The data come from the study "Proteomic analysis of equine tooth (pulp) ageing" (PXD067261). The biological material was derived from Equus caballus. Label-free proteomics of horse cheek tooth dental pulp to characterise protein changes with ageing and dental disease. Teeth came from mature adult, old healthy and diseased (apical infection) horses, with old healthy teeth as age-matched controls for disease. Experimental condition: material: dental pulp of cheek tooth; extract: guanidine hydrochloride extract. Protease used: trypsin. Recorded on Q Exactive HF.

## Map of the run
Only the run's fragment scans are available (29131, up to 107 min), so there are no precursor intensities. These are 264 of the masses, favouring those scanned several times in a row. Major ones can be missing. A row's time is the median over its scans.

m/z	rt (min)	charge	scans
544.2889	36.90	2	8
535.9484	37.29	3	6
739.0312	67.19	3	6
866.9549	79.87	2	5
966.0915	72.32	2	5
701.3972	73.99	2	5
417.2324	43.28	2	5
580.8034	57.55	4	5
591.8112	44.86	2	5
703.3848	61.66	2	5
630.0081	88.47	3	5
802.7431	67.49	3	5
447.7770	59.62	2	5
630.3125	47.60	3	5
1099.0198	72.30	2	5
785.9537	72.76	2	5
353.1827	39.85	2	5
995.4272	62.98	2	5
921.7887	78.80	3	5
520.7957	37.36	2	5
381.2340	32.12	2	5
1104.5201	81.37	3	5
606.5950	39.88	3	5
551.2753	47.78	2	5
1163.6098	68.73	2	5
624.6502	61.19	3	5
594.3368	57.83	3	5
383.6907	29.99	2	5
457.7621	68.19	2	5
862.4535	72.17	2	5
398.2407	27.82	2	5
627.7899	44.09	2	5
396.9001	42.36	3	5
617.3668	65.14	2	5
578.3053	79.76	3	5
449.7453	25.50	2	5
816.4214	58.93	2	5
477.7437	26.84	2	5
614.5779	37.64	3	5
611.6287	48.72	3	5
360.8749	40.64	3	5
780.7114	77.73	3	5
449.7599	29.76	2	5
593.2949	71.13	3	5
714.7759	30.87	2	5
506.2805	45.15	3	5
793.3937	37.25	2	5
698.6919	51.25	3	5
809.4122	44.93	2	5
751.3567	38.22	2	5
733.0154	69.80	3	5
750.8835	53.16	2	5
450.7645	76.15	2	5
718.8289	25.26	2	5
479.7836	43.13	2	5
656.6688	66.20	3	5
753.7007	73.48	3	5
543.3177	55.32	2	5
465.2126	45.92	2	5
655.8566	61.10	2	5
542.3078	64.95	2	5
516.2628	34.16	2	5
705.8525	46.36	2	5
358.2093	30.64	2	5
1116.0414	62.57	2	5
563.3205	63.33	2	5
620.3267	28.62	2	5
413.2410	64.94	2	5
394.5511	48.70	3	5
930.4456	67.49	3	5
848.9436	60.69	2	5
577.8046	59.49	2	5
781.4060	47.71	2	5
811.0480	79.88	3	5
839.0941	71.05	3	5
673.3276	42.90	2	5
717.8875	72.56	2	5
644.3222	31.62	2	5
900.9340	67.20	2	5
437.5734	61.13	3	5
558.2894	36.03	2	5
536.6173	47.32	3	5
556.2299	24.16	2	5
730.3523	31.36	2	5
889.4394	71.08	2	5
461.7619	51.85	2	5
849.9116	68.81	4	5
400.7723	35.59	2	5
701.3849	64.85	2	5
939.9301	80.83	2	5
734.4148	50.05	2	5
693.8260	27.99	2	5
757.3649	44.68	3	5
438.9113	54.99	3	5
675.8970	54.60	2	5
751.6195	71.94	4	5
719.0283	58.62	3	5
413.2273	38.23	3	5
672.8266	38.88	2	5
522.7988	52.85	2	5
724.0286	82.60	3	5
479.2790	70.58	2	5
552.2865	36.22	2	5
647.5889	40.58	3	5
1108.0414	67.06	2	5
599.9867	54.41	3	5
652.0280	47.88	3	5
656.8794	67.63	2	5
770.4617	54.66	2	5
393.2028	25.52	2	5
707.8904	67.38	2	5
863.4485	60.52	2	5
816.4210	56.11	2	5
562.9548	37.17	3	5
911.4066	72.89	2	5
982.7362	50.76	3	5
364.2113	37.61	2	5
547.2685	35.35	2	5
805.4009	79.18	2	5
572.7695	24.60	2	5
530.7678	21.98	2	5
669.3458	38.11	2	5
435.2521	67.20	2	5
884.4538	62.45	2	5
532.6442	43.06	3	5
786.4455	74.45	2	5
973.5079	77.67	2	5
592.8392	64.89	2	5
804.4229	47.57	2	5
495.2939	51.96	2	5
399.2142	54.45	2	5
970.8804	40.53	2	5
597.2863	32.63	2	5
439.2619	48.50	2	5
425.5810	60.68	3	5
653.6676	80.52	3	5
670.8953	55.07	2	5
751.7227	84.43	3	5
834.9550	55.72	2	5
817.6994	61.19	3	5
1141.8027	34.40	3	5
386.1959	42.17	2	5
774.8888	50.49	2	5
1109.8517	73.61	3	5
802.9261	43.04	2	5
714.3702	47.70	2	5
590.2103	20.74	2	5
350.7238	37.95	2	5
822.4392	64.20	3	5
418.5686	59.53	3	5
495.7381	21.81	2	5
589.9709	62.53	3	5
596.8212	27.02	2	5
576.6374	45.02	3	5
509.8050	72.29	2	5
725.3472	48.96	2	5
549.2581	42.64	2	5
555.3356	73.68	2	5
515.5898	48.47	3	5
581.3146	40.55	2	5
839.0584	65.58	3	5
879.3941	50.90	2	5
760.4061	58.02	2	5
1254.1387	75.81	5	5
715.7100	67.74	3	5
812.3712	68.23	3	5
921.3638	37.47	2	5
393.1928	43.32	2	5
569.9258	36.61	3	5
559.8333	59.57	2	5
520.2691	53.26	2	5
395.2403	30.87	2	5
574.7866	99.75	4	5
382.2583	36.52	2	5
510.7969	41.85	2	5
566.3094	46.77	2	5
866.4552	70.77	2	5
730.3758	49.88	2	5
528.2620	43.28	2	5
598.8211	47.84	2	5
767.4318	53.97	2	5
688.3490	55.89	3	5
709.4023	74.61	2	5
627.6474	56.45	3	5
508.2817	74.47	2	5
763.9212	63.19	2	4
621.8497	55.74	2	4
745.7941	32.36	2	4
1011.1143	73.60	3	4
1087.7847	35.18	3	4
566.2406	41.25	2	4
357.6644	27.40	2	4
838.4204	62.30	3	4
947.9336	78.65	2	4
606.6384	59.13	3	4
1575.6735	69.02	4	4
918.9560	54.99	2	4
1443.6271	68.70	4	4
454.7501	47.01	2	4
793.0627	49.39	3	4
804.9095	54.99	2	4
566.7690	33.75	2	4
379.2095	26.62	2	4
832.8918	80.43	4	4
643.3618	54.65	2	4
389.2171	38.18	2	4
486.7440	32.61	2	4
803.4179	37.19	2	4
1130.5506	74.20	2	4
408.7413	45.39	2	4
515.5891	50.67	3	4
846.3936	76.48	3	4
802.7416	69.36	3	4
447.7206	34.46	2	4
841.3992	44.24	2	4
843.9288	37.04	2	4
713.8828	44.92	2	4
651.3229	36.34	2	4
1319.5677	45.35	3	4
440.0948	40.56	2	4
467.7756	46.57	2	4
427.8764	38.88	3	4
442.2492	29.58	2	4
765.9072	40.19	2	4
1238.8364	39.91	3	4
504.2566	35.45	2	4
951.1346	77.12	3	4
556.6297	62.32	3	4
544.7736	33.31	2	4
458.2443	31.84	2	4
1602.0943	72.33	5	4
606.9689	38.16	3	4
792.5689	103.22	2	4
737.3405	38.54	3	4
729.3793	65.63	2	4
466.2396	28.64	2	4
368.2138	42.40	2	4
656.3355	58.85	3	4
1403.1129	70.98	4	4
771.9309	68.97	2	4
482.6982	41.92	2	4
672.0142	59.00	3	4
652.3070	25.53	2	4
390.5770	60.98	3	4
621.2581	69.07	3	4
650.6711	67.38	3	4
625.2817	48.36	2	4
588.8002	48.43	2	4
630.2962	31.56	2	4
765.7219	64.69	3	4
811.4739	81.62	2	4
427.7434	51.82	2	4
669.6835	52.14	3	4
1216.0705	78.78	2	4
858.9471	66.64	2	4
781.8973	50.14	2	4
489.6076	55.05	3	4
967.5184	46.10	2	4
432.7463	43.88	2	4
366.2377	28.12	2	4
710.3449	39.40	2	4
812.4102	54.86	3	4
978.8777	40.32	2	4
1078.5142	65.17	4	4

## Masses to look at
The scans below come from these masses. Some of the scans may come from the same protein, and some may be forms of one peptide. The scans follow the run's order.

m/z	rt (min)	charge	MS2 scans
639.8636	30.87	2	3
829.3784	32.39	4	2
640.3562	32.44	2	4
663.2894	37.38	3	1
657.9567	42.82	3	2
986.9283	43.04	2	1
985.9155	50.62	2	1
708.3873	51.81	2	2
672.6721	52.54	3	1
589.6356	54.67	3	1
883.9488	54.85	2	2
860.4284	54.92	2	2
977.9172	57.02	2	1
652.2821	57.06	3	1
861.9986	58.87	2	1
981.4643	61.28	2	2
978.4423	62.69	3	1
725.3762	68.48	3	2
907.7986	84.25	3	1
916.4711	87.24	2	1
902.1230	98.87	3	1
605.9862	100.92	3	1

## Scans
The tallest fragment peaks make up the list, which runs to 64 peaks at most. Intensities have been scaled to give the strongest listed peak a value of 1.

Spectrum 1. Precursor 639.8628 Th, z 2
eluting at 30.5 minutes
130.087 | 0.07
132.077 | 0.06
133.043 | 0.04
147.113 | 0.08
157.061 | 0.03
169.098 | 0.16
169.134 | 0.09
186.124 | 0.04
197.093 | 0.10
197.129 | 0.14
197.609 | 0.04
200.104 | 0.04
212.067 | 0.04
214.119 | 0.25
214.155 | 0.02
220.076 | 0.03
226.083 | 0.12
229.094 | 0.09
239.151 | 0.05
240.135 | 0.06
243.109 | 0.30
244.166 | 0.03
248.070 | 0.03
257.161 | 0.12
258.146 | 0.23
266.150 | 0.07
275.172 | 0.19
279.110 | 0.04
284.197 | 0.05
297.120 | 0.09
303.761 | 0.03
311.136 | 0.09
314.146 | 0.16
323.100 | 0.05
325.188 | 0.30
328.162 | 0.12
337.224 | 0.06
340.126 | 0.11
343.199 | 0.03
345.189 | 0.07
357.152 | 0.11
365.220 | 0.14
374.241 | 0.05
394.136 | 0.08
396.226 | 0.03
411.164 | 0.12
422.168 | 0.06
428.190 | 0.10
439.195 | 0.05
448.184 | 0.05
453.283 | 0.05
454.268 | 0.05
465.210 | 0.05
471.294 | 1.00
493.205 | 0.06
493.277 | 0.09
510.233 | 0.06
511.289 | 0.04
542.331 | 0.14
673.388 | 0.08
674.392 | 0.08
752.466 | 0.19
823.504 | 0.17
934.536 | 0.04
Hits:
1. VNNQALPAPVQK (almost certain, 98%)
Fragment annotation: 471.294 = y(4) | 243.109 = int(NQ) | 325.188 = int(PVQ) | 214.119 = b(2) | 258.146 = y(2)-NH3 | 275.172 = y(2) | 752.466 = y(7) | 823.504 = y(8) | 314.146 = int(NQA) | 169.098 = int(PA) | 542.331 = y(5) | 365.220 = int(PAPV) | 197.129 = int(PV) | 328.162 = b(3) | 257.161 = y(2)-H2O | 357.152 = int(NNQ) | 428.190 = int(NNQA) | 197.093 = b(2)-NH3 | 169.134 = int(PV-CO) | 311.136 = b(3)-NH3 | 493.277 = int(PAPVQ) | 229.094 = int(NN) | 147.113 = y(1) | 266.150 = int(PAP) | 130.087 = y(1)-NH3 | 510.233 = b(5)-NH3 | 439.195 = b(4)-NH3 | 374.241 = y(3) | 454.268 = y(4)-NH3 | 453.283 = y(4)-H2O | 934.536 = y(9)-NH3 | 200.104 = int(QA) | 186.124 = a(2) | 396.226 = int(APVQ)

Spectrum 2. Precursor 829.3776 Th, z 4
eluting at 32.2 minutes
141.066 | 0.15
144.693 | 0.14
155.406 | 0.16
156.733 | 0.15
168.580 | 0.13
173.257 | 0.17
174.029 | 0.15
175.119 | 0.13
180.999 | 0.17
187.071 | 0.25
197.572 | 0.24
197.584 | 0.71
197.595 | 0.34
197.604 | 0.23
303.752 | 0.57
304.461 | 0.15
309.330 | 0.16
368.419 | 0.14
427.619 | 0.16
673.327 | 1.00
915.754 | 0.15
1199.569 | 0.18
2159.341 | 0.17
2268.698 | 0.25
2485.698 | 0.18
Hits: no peptide assigned

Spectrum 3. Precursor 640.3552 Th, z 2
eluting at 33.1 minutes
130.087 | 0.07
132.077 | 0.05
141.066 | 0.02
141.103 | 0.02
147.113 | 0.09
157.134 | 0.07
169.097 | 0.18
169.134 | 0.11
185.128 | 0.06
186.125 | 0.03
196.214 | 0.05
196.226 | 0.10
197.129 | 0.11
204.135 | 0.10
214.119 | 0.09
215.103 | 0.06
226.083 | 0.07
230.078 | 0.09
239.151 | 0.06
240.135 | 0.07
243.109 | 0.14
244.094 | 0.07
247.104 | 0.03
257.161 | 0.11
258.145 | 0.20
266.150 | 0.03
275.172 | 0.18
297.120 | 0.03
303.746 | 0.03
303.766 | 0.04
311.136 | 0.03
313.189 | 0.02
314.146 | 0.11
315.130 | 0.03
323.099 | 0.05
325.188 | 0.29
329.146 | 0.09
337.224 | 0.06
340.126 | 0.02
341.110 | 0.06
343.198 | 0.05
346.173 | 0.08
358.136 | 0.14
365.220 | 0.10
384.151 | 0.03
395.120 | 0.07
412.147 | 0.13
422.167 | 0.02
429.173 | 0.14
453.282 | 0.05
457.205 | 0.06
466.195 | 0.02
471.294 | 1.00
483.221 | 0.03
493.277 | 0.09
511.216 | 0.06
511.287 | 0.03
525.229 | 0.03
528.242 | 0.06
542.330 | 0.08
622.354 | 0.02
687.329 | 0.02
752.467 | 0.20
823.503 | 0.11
Relative to scan 1, the neutral mass is about 0.98 Da heavier. Recurring here: that scan's y(1), y(2), y(4), y(5), y(7) and y(8). Moved by the same mass: scan 1's b(2) to 215.103, b(3) to 329.146.
Hits:
1. VN(+0.98)NQALPAPVQK (more likely than not, 75%)
2. VNN(+0.98)QALPAPVQK (less likely, 25%)
Fragment annotation for the first candidate: 471.294 = y(4) | 325.188 = int(PVQ) | 258.145 = y(2)-NH3 | 752.467 = y(7) | 275.172 = y(2) | 169.097 = int(PA) | 243.109 = int(NQ) | 429.173 = int(N(+0.98)NQA) | 358.136 = int(N(+0.98)NQ) | 257.161 = y(2)-H2O | 197.129 = int(PV) | 169.134 = int(PV-CO) | 823.503 = y(8) | 314.146 = int(NQA) | 365.220 = int(PAPV) | 493.277 = int(PAPVQ) | 147.113 = y(1) | 230.078 = int(N(+0.98)N) | 329.146 = b(3) | 542.330 = y(5) | 130.087 = y(1)-NH3 | 157.134 = int(AL-CO) | 185.128 = int(AL) | 215.103 = b(2) | 528.242 = b(5) | 457.205 = b(4) | 511.216 = b(5)-NH3 | 453.282 = y(4)-H2O | 266.150 = int(PAP) | 311.136 = b(3)-H2O | 141.103 = int(PA-CO) | 313.189 = int(QAL) | 622.354 = y(6)-NH3

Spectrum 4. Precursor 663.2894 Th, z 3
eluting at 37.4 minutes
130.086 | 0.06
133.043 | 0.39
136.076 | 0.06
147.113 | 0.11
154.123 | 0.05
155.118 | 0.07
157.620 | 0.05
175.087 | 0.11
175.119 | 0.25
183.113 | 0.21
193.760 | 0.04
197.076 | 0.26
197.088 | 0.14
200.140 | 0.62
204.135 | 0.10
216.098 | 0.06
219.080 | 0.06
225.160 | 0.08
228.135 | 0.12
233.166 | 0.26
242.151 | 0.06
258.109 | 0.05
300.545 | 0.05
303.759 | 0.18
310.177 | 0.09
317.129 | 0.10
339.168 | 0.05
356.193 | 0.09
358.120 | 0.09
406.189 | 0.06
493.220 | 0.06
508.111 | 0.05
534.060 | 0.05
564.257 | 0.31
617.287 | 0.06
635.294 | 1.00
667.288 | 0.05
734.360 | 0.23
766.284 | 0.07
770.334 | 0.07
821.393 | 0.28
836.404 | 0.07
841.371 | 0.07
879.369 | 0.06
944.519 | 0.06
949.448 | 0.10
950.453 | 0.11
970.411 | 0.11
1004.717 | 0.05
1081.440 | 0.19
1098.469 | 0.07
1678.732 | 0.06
Hits:
1. C(+57.02)GVM(+15.99)ASSGLC(+57.02)QSVAASC(+57.02)AR (almost certain, 99%)
Fragment annotation: 635.294 = y(6) | 133.043 = a(1) | 564.257 = y(5) | 821.393 = y(8) | 175.119 = y(1) | 734.360 = y(7) | 950.453 = y(9) isotope | 949.448 = y(9) | 317.129 = b(3) | 766.284 = b(8) | 879.369 = b(9) | 493.220 = y(4) | 242.151 = int(VAA) | 219.080 = int(M(+15.99)A) | 406.189 = y(3) | 216.098 = int(QS) | 617.287 = y(6)-H2O

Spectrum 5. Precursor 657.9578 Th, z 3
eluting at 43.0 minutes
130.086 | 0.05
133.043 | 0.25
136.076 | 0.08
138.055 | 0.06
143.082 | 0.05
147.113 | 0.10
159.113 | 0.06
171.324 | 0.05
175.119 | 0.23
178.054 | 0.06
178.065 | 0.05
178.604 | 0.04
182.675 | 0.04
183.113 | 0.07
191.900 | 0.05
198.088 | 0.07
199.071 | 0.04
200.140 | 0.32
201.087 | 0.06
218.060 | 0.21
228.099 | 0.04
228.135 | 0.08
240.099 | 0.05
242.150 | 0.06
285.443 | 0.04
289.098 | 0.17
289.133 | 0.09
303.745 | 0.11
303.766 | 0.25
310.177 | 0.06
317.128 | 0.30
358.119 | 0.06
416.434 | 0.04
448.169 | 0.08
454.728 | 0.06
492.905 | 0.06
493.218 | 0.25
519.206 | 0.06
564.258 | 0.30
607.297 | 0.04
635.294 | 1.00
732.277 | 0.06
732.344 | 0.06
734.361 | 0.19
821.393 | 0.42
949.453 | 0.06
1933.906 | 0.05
Against scan 4, this peptide measures about 15.99 Da lighter. Recurring here: that scan's b(3), y(1), y(4), y(5), y(6), y(7), y(8) and y(9).
Hits:
1. C(+57.02)GVMASSGLC(+57.02)QSVAASC(+57.02)AR (almost certain, 99%)
Fragment annotation: 635.294 = y(6) | 821.393 = y(8) | 564.258 = y(5) | 317.128 = b(3) | 133.043 = a(1) | 493.218 = y(4) | 175.119 = y(1) | 218.060 = b(2) | 734.361 = y(7) | 289.098 = int(C(+57.02)Q) | 289.133 = a(3) | 448.169 = b(4) | 519.206 = b(5) | 949.453 = y(9) | 242.150 = int(VAA) | 732.277 = b(8)-H2O | 143.082 = int(AA)

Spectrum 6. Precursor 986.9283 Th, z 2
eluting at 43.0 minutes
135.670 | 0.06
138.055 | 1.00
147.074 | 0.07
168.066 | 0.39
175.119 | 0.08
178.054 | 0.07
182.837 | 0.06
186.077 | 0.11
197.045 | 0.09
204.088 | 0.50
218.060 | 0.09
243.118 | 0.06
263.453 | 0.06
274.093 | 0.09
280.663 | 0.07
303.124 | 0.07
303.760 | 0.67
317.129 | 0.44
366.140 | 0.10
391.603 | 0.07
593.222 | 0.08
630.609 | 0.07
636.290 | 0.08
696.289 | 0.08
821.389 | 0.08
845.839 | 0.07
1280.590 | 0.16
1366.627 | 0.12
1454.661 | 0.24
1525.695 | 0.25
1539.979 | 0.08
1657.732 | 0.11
Compared with scan 5, the neutral mass is about 0.99 Da heavier. The peaks in common include that scan's b(2), b(3), y(1) and y(8).
Hits:
1. C(+57.02)GVMASSGLC(+57.02)Q(+0.98)SVAASC(+57.02)AR (more likely than not, 75%)
Fragment annotation: 317.129 = b(3) | 1525.695 = y(15) | 1454.661 = y(14) | 1280.590 = y(12) | 218.060 = b(2) | 175.119 = y(1) | 821.389 = y(8)

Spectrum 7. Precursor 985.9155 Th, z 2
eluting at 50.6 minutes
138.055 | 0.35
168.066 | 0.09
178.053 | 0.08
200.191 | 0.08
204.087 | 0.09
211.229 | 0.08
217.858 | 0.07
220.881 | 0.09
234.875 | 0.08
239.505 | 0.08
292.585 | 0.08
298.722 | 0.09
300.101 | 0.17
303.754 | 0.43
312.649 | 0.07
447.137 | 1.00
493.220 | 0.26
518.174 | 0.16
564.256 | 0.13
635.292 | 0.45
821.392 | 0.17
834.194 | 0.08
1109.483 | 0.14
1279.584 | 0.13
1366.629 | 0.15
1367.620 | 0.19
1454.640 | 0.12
Against scan 4, this peptide measures about 17.03 Da lighter. The peaks in common include that scan's y(4), y(5), y(6) and y(8). Moved by the same mass: that scan's b(3) to 300.101.
Hits:
1. C(+39.99)GVM(+15.99)ASSGLC(+57.02)QSVAASC(+57.02)AR (more likely than not, 70%)
Fragment annotation: 447.137 = b(4) | 635.292 = y(6) | 493.220 = y(4) | 821.392 = y(8) | 300.101 = b(3) | 518.174 = b(5) | 1366.629 = y(13) | 1109.483 = y(10) | 564.256 = y(5) | 1279.584 = y(12)

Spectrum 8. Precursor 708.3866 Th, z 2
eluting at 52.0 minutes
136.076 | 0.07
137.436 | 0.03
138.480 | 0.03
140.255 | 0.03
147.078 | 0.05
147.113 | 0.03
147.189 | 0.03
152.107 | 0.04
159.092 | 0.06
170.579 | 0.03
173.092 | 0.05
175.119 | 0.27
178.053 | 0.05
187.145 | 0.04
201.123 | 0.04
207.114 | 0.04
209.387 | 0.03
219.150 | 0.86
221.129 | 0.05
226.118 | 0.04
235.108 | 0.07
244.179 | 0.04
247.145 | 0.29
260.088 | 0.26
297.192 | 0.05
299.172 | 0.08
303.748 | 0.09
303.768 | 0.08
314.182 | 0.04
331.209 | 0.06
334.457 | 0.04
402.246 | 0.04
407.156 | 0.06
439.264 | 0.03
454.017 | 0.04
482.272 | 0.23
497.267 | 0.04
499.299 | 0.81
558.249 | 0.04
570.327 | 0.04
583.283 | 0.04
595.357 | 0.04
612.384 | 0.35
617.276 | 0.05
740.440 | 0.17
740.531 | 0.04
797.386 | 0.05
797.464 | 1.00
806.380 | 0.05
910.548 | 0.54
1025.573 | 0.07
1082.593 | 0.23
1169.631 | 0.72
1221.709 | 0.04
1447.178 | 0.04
Hits:
1. VFSGDLGQLPAGVR (almost certain, 99%)
Fragment annotation: 797.464 = y(8) | 219.150 = a(2) | 499.299 = y(5) | 1169.631 = y(12) | 910.548 = y(9) | 612.384 = y(6) | 247.145 = b(2) | 175.119 = y(1) | 260.088 = int(SGD) | 1082.593 = y(11) | 482.272 = y(5)-NH3 | 740.440 = y(7) | 299.172 = int(LGQ) | 1025.573 = y(10) | 235.108 = int(FS) | 407.156 = int(FSGD) | 331.209 = y(3) | 226.118 = int(PAG) | 402.246 = y(4) | 595.357 = y(6)-NH3 | 207.114 = int(FS-CO) | 314.182 = y(3)-NH3

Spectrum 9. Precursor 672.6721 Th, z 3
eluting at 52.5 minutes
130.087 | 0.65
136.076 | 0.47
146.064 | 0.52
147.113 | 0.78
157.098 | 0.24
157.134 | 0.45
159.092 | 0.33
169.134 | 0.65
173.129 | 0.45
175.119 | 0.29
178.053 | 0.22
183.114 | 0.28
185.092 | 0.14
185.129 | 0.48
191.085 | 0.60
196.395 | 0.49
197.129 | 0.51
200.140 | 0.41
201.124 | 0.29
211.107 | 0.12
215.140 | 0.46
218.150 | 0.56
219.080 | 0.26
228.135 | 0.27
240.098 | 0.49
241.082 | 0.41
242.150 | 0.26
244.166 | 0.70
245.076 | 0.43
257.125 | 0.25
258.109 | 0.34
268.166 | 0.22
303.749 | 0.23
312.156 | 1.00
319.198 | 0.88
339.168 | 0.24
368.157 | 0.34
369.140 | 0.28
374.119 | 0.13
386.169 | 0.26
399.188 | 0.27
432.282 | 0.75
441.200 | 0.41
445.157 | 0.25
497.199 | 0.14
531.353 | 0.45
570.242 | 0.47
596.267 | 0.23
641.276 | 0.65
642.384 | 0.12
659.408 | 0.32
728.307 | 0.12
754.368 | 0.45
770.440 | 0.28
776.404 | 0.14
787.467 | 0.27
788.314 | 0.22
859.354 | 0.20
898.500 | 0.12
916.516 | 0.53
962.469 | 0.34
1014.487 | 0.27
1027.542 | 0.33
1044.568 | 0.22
Hits:
1. MSPVDEEALQEQQVLTAK (almost certain, 99%)
Fragment annotation: 312.156 = int(PVD) | 319.198 = y(3) | 147.113 = y(1) | 432.282 = y(4) | 130.087 = y(1)-NH3 | 641.276 = int(PVDEEA) | 191.085 = a(2) | 218.150 = y(2) | 916.516 = y(8) | 570.242 = int(PVDEE) | 531.353 = y(5) | 441.200 = int(PVDE) | 200.140 = y(2)-H2O | 368.157 = int(QEQ-H2O) | 1027.542 = y(9)-NH3 | 659.408 = y(6) | 201.124 = y(2)-NH3 | 770.440 = y(7)-NH3 | 787.467 = y(7) | 399.188 = int(SPVD) | 219.080 = b(2) | 386.169 = int(QEQ) | 445.157 = int(DEEA) | 1044.568 = y(9) | 788.314 = b(7) | 859.354 = b(8) | 374.119 = int(DEE) | 642.384 = y(6)-NH3 | 898.500 = y(8)-H2O

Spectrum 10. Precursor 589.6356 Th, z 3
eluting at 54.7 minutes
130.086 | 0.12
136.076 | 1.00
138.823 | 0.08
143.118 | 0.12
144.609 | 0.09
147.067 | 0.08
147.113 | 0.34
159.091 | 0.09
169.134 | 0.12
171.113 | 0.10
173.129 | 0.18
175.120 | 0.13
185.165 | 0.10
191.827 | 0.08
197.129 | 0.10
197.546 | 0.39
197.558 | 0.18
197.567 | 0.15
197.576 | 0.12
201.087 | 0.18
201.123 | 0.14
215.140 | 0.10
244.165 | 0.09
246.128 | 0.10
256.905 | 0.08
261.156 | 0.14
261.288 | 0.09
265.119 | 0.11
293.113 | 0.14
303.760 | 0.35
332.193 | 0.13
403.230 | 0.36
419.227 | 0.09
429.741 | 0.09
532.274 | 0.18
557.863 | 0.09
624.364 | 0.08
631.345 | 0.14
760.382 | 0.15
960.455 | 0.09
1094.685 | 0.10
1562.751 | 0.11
Hits:
1. LSGTIYTAAEEVEAAGGK (almost certain, 99%)
Fragment annotation: 136.076 = Y immonium | 403.230 = y(5) | 147.113 = y(1) | 173.129 = a(2) | 532.274 = y(6) | 201.087 = int(AE) | 760.382 = y(8) | 631.345 = y(7) | 261.156 = y(3) | 201.123 = b(2) | 332.193 = y(4) | 130.086 = y(1)-NH3 | 265.119 = int(YT) | 215.140 = int(TI) | 197.129 = int(TI-H2O) | 960.455 = y(10)

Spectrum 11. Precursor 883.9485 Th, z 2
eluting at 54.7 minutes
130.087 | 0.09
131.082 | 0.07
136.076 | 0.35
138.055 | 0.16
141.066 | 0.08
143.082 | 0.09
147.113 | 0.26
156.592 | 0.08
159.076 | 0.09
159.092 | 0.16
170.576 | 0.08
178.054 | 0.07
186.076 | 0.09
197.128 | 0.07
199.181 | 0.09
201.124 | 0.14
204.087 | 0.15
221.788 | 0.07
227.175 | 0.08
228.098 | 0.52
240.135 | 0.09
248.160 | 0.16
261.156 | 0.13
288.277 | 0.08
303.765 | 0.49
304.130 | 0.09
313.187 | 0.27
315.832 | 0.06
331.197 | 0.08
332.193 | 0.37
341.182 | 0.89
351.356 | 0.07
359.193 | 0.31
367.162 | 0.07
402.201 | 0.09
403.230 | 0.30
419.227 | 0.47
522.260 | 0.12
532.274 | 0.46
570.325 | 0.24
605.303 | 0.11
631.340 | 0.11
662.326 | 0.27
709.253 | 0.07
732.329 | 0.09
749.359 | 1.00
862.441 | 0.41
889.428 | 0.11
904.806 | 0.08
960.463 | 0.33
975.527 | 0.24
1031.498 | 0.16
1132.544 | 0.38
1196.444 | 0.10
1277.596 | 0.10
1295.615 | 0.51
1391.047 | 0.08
The same neutral mass as scan 10, at another charge and at about the same time. Recurring here: scan 10's b(2), y(1), y(3), y(4), y(5), y(6), y(7) and y(10).
Hits:
1. LSGTIYTAAEEVEAAGGK (almost certain, 99%)
Fragment annotation: 341.182 = b(4)-H2O | 1295.615 = y(13) | 532.274 = y(6) | 1132.544 = y(12) | 332.193 = y(4) | 136.076 = Y immonium | 960.463 = y(10) | 359.193 = b(4) | 403.230 = y(5) | 147.113 = y(1) | 1031.498 = y(11) | 201.124 = b(2) | 261.156 = y(3) | 889.428 = y(9) | 631.340 = y(7) | 1277.596 = y(13)-H2O | 240.135 = b(3)-H2O | 159.076 = int(GT) | 130.087 = y(1)-NH3 | 143.082 = int(AA) | 141.066 = int(GT-H2O) | 331.197 = a(4) | 131.082 = int(GT-CO)

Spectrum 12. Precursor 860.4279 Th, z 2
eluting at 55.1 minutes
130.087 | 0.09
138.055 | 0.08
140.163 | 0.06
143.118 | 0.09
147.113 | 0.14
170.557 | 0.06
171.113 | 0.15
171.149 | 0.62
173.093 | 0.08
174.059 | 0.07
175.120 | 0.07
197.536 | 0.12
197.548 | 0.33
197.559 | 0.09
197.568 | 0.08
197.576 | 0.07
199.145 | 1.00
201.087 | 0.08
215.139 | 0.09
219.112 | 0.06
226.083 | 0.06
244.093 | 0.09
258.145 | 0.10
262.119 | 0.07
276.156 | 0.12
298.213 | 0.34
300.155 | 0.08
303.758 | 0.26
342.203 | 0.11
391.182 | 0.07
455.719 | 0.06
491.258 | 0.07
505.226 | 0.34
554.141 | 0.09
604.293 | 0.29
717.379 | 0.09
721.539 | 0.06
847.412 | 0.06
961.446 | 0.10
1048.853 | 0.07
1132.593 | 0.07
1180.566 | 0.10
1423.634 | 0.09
Hits:
1. VVVAENFDEIVNDEK (almost certain, 99%)
Fragment annotation: 199.145 = b(2) | 171.149 = a(2) | 298.213 = b(3) | 505.226 = y(4) | 604.293 = y(5) | 171.113 = int(VA) | 147.113 = y(1) | 276.156 = y(2) | 342.203 = int(EIV) | 961.446 = y(8) | 258.145 = y(2)-H2O | 717.379 = y(6) | 244.093 = int(EN) | 130.087 = y(1)-NH3 | 143.118 = int(VA-CO) | 300.155 = int(VAE) | 201.087 = int(AE) | 173.093 = int(AE-CO) | 262.119 = int(NF) | 391.182 = y(3) | 226.083 = int(EN-H2O)

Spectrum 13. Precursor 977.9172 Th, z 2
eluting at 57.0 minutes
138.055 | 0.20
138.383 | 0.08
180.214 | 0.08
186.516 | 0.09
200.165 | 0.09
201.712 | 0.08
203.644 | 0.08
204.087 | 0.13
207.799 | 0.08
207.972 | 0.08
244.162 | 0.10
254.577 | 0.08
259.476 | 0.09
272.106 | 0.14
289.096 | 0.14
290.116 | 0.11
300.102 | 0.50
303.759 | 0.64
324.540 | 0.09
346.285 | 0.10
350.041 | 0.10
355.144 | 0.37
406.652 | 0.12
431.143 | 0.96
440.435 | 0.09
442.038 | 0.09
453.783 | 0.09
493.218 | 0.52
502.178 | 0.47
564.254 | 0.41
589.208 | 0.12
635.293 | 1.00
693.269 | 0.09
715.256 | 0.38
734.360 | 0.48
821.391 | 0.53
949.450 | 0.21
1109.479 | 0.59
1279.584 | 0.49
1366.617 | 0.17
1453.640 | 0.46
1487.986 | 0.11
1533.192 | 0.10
Against scan 5, this peptide measures about 17.03 Da lighter. Recurring here: scan 5's y(4), y(5), y(6), y(7), y(8) and y(9). Shifted by that mass: scan 5's b(3) to 300.102, b(4) to 431.143, b(5) to 502.178.
Hits:
1. C(+39.99)GVMASSGLC(+57.02)QSVAASC(+57.02)AR (more likely than not, 70%)
Fragment annotation: 635.293 = y(6) | 431.143 = b(4) | 1109.479 = y(10) | 821.391 = y(8) | 493.218 = y(4) | 300.102 = b(3) | 1279.584 = y(12) | 734.360 = y(7) | 502.178 = b(5) | 1453.640 = y(14) | 564.254 = y(5) | 715.256 = b(8)-H2O | 949.450 = y(9) | 1366.617 = y(13) | 272.106 = a(3) | 289.096 = int(C(+57.02)Q) | 589.208 = b(6) | 290.116 = int(MAS)

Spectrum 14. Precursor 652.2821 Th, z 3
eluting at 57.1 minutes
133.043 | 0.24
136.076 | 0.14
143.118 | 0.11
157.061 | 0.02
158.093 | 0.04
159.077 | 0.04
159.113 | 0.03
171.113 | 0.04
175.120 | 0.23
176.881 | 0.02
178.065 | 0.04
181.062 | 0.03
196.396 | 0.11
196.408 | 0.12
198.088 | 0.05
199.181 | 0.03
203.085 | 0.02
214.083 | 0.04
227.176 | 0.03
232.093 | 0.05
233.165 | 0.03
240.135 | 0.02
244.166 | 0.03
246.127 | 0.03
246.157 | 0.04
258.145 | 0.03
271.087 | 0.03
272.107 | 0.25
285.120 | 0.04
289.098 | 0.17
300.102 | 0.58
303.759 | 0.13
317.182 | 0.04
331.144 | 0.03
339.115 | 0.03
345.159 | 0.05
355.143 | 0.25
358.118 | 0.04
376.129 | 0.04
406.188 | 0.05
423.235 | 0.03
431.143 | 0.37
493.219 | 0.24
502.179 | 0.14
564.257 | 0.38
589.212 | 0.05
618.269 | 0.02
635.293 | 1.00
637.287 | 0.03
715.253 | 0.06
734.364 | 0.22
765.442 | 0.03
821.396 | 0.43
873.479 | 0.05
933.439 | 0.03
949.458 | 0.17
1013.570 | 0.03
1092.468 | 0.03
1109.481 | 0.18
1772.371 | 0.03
Against scan 5, the neutral mass is about 17.03 Da lighter. The peaks in common include that scan's y(1), y(4), y(5), y(6), y(7), y(8) and y(9). Shifted by that mass: that scan's b(3) to 300.102, b(4) to 431.143, b(5) to 502.179.
Hits:
1. C(+39.99)GVMASSGLC(+57.02)QSVAASC(+57.02)AR (more likely than not, 70%)
Fragment annotation: 635.293 = y(6) | 300.102 = b(3) | 821.396 = y(8) | 564.257 = y(5) | 431.143 = b(4) | 272.107 = a(3) | 133.043 = C(cam) immonium | 493.219 = y(4) | 175.120 = y(1) | 734.364 = y(7) | 1109.481 = y(10) | 949.458 = y(9) | 289.098 = int(C(+57.02)Q) | 502.179 = b(5) | 143.118 = int(GL-CO) | 715.253 = b(8)-H2O | 589.212 = b(6) | 232.093 = int(SSG) | 406.188 = y(3) | 358.118 = int(C(+57.02)QS-H2O) | 376.129 = int(C(+57.02)QS) | 158.093 = y(1)-NH3 | 214.083 = int(SSG-H2O) | 159.077 = int(AS) | 246.157 = y(2) | 171.113 = int(GL) | 331.144 = int(GLC(+57.02)) | 1092.468 = y(10)-NH3 | 258.145 = int(SGL) | 618.269 = y(6)-NH3 | 240.135 = int(SGL-H2O) | 203.085 = int(MA)

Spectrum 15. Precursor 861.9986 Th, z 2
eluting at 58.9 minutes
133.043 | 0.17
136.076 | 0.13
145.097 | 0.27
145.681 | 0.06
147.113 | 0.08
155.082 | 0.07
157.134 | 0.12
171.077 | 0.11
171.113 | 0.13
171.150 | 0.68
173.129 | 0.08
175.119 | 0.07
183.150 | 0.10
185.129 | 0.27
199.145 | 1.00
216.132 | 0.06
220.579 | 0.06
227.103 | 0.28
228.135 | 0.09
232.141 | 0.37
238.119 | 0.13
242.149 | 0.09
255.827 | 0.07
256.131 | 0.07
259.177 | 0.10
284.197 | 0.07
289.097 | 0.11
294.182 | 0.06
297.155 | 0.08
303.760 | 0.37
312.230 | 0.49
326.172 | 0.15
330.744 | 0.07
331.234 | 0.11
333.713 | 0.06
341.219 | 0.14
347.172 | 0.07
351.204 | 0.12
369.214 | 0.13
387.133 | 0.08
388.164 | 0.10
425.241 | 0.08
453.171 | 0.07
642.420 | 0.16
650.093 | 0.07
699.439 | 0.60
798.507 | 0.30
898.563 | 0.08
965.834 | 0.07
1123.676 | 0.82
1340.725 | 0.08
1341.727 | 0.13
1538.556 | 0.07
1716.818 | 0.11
Hits:
1. VVLAGC(+57.02)PEVVGPTLLAK (almost certain, 99%)
Fragment annotation: 199.145 = b(2) | 1123.676 = y(11) | 171.150 = a(2) | 699.439 = y(7) | 312.230 = b(3) | 798.507 = y(8) | 227.103 = int(PE) | 185.129 = int(LA) | 133.043 = C(cam) immonium | 642.420 = y(6) | 326.172 = int(PEV) | 341.219 = int(VLAG) | 369.214 = int(GPTL) | 1341.727 = y(13) isotope | 238.119 = int(GPT-H2O) | 157.134 = int(LA-CO) | 289.097 = int(AGC(+57.02)) | 331.234 = y(3) | 242.149 = int(LAG) | 1340.725 = y(13) | 425.241 = int(PEVV) | 147.113 = y(1) | 387.133 = int(C(+57.02)PE) | 155.082 = int(GP) | 284.197 = int(VLA) | 256.131 = int(GPT)

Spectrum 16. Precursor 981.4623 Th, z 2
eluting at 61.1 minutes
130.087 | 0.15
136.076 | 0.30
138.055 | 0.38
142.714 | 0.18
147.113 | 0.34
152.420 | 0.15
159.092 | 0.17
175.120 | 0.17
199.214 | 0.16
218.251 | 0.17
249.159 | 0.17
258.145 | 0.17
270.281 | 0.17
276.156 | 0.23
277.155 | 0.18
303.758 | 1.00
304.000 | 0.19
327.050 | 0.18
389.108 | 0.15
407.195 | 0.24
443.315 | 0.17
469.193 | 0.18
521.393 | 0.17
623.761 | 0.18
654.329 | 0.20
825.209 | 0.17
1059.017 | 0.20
Hits: no confident match

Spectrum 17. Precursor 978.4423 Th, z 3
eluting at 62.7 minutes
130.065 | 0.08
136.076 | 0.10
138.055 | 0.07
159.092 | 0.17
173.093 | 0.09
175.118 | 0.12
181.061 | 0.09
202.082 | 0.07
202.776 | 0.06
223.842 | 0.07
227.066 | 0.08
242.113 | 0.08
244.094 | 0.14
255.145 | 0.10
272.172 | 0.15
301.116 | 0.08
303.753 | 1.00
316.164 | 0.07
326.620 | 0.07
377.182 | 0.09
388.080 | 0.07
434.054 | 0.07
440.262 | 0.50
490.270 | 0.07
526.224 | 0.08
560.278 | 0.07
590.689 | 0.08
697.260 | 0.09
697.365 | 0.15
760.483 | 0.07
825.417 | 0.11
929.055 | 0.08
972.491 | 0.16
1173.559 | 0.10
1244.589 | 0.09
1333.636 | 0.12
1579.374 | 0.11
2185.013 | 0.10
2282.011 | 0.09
Hits:
1. DQGEAGADEEPFALGAEASNFQQEPAPR via the M+2 peak (highly likely, 90%)
Fragment annotation: 440.262 = y(4) | 972.491 = y(8) | 697.365 = y(6) | 272.172 = y(2) | 244.094 = b(2) | 175.118 = y(1) | 825.417 = y(7) | 1173.559 = y(10) | 255.145 = y(2)-NH3 | 1244.589 = y(11) | 227.066 = b(2)-NH3 | 301.116 = b(3) | 316.164 = int(PFA)

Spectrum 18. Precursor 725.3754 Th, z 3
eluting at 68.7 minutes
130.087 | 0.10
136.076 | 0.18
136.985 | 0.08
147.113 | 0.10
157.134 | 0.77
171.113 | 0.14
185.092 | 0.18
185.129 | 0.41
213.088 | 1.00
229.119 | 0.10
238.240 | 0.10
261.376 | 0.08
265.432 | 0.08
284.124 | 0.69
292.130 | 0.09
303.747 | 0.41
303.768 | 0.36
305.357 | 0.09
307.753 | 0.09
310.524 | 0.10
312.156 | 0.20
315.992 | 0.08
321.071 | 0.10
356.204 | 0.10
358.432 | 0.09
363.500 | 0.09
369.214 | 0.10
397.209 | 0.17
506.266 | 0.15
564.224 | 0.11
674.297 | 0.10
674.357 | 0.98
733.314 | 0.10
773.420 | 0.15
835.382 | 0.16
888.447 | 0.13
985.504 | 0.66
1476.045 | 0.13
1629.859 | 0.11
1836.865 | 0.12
Hits:
1. AIETYQEVAALPDVPADLMK (highly likely, 90%)
Fragment annotation: 213.088 = int(PD) | 674.357 = y(6) | 157.134 = a(2) | 284.124 = int(PAD) | 985.504 = y(9) | 185.129 = b(2) | 312.156 = int(PDV) | 136.076 = Y immonium | 185.092 = int(PD-CO) | 397.209 = b(4)-H2O | 835.382 = b(7) | 773.420 = y(7) | 506.266 = y(4) | 171.113 = int(VA) | 888.447 = y(8) | 147.113 = y(1) | 229.119 = int(EV) | 130.087 = y(1)-NH3 | 292.130 = int(YQ)

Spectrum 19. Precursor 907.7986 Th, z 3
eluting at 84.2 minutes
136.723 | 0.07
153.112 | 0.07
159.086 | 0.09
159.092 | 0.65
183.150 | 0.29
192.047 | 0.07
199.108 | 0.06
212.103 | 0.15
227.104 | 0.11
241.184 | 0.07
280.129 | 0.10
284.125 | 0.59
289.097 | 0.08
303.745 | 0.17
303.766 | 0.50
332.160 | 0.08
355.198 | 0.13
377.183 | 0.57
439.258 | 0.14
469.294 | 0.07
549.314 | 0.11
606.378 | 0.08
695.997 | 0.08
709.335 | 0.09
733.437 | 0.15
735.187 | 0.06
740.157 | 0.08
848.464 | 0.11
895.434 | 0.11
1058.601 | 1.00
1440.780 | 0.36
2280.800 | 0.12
Hits:
1. QC(+57.02)PIIDPAWEAPEGVPIDAIIFGGR (highly likely, 90%)
Fragment annotation: 1058.601 = y(10) | 159.092 = W immonium | 284.125 = int(DPA) | 1440.780 = y(14) | 733.437 = y(7) | 439.258 = int(PIID) | 895.434 = b(8) | 227.104 = int(PE) | 848.464 = y(8) | 549.314 = y(5) | 709.335 = b(6)-H2O | 289.097 = b(2) | 199.108 = int(PE-CO)

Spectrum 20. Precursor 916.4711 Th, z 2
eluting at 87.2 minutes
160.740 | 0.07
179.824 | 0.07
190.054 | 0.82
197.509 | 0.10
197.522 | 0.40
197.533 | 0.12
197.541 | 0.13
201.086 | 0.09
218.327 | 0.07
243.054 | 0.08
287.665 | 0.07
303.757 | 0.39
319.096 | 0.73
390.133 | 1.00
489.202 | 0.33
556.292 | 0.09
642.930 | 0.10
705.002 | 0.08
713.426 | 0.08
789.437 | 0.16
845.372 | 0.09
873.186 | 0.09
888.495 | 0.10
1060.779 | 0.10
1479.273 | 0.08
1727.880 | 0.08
Hits:
1. (+42.01)-M(+15.99)EAVLNEVVSVDDLLK (highly likely, 90%)
Fragment annotation: 390.133 = b(3) | 190.054 = b(1) | 319.096 = b(2) | 489.202 = b(4) | 789.437 = y(7) | 201.086 = int(EA) | 845.372 = b(7)

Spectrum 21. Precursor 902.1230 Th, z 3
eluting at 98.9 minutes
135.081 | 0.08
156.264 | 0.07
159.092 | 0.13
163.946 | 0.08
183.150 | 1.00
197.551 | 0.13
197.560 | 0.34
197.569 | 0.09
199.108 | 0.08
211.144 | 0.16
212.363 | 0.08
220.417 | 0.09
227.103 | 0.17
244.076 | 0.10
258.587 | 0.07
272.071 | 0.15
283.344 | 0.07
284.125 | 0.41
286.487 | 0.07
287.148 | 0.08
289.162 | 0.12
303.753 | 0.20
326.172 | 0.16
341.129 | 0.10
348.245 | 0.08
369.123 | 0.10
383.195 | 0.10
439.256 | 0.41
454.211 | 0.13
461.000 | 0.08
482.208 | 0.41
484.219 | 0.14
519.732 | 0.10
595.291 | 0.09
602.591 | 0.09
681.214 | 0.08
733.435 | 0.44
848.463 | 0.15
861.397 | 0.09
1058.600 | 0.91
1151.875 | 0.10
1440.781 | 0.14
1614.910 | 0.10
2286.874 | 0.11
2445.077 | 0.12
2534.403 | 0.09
Against scan 19, this peptide measures about 17.03 Da lighter. Recurring here: that scan's y(7), y(8), y(10) and y(14). Moved by the same mass: scan 19's b(2) to 272.071.
Hits:
1. (-17.03)-QC(+57.02)PIIDPAWEAPEGVPIDAIIFGGR (highly likely, 90%)
Fragment annotation: 1058.600 = y(10) | 733.435 = y(7) | 284.125 = int(DPA) | 482.208 = b(4) | 439.256 = int(PIID) | 326.172 = int(IDP) | 848.463 = y(8) | 272.071 = b(2) | 1440.781 = y(14) | 484.219 = int(PAWE) | 454.211 = a(4) | 159.092 = W immonium | 289.162 = y(3) | 383.195 = int(PEGV) | 369.123 = b(3) | 341.129 = a(3) | 244.076 = a(2) | 595.291 = b(5)

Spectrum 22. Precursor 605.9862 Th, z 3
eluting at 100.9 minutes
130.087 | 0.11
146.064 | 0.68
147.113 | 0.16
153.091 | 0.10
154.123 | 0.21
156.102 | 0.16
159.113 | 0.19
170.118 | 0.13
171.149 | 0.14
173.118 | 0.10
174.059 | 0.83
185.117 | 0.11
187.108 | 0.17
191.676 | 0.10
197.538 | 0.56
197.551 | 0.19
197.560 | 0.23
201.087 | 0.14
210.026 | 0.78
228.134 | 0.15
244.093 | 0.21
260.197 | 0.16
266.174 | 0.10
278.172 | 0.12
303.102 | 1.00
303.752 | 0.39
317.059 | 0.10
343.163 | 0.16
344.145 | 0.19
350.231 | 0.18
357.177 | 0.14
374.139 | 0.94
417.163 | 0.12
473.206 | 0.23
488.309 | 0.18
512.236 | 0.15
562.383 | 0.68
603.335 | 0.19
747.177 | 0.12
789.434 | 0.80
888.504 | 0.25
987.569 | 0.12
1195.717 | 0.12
Relative to scan 20, the neutral mass is about 15.99 Da lighter. Shared peaks include scan 20's y(7). Shifted by that mass: that scan's b(1) to 174.059, b(2) to 303.102, b(3) to 374.139, b(4) to 473.206.
Hits:
1. (+42.01)-MEAVLNEVVSVDDLLK (almost certain, 99%)
Fragment annotation: 303.102 = b(2) | 374.139 = b(3) | 174.059 = b(1) | 789.434 = y(7) | 146.064 = a(1) | 888.504 = y(8) | 473.206 = b(4) | 244.093 = int(NE) | 159.113 = int(VS-CO) | 344.145 = int(DDL) | 603.335 = y(5) | 488.309 = y(4) | 187.108 = int(VS) | 343.163 = int(NEV) | 260.197 = y(2) | 147.113 = y(1) | 228.134 = int(LN) | 201.087 = int(EA) | 357.177 = int(LNE) | 417.163 = int(SVDD) | 987.569 = y(9) | 130.087 = y(1)-NH3

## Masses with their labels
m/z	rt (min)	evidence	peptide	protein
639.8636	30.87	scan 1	VNNQALPAPVQK	a variant or close relative of IGHM
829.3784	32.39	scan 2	no label	-
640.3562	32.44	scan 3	VN(+0.98)NQALPAPVQK (site uncertain)	a variant or close relative of IGHM
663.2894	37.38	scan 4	C(+57.02)GVM(+15.99)ASSGLC(+57.02)QSVAASC(+57.02)AR	MFAP2
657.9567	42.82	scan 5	C(+57.02)GVMASSGLC(+57.02)QSVAASC(+57.02)AR	MFAP2
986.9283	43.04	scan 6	C(+57.02)GVMASSGLC(+57.02)Q(+0.98)SVAASC(+57.02)AR (uncertain)	MFAP2, if the peptide is right
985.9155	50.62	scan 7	C(+39.99)GVM(+15.99)ASSGLC(+57.02)QSVAASC(+57.02)AR (uncertain)	MFAP2, if the peptide is right
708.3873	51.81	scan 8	VFSGDLGQLPAGVR	PCK2
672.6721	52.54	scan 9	MSPVDEEALQEQQVLTAK	AGT
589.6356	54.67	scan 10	LSGTIYTAAEEVEAAGGK	HSDL2
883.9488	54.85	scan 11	LSGTIYTAAEEVEAAGGK	HSDL2
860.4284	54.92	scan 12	VVVAENFDEIVNDEK	PDIA3
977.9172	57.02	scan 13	C(+39.99)GVMASSGLC(+57.02)QSVAASC(+57.02)AR (uncertain)	MFAP2, if the peptide is right
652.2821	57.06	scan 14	C(+39.99)GVMASSGLC(+57.02)QSVAASC(+57.02)AR (uncertain)	MFAP2, if the peptide is right
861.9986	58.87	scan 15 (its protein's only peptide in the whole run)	VVLAGC(+57.02)PEVVGPTLLAK	L3HYPDH (rests on one peptide)
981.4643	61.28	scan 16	no label	-
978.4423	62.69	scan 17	DQGEAGADEEPFALGAEASNFQQEPAPR via the M+2 peak	SYNPO
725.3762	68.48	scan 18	AIETYQEVAALPDVPADLMK	ASPH
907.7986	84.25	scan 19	QC(+57.02)PIIDPAWEAPEGVPIDAIIFGGR	PCK2
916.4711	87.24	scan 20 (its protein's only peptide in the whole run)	(+42.01)-M(+15.99)EAVLNEVVSVDDLLK	FIS1 (rests on one peptide)
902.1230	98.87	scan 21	(-17.03)-QC(+57.02)PIIDPAWEAPEGVPIDAIIFGGR	PCK2
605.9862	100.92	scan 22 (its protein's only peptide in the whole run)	(+42.01)-MEAVLNEVVSVDDLLK	FIS1 (rests on one peptide)

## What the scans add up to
- Scans 8, 19 and 21: 2 peptides of Phosphoenolpyruvate carboxykinase [GTP], mitochondrial (PCK2, A0A3Q2GWV9). These scans cover residues 38-51 and 436-460 of its 646 residues.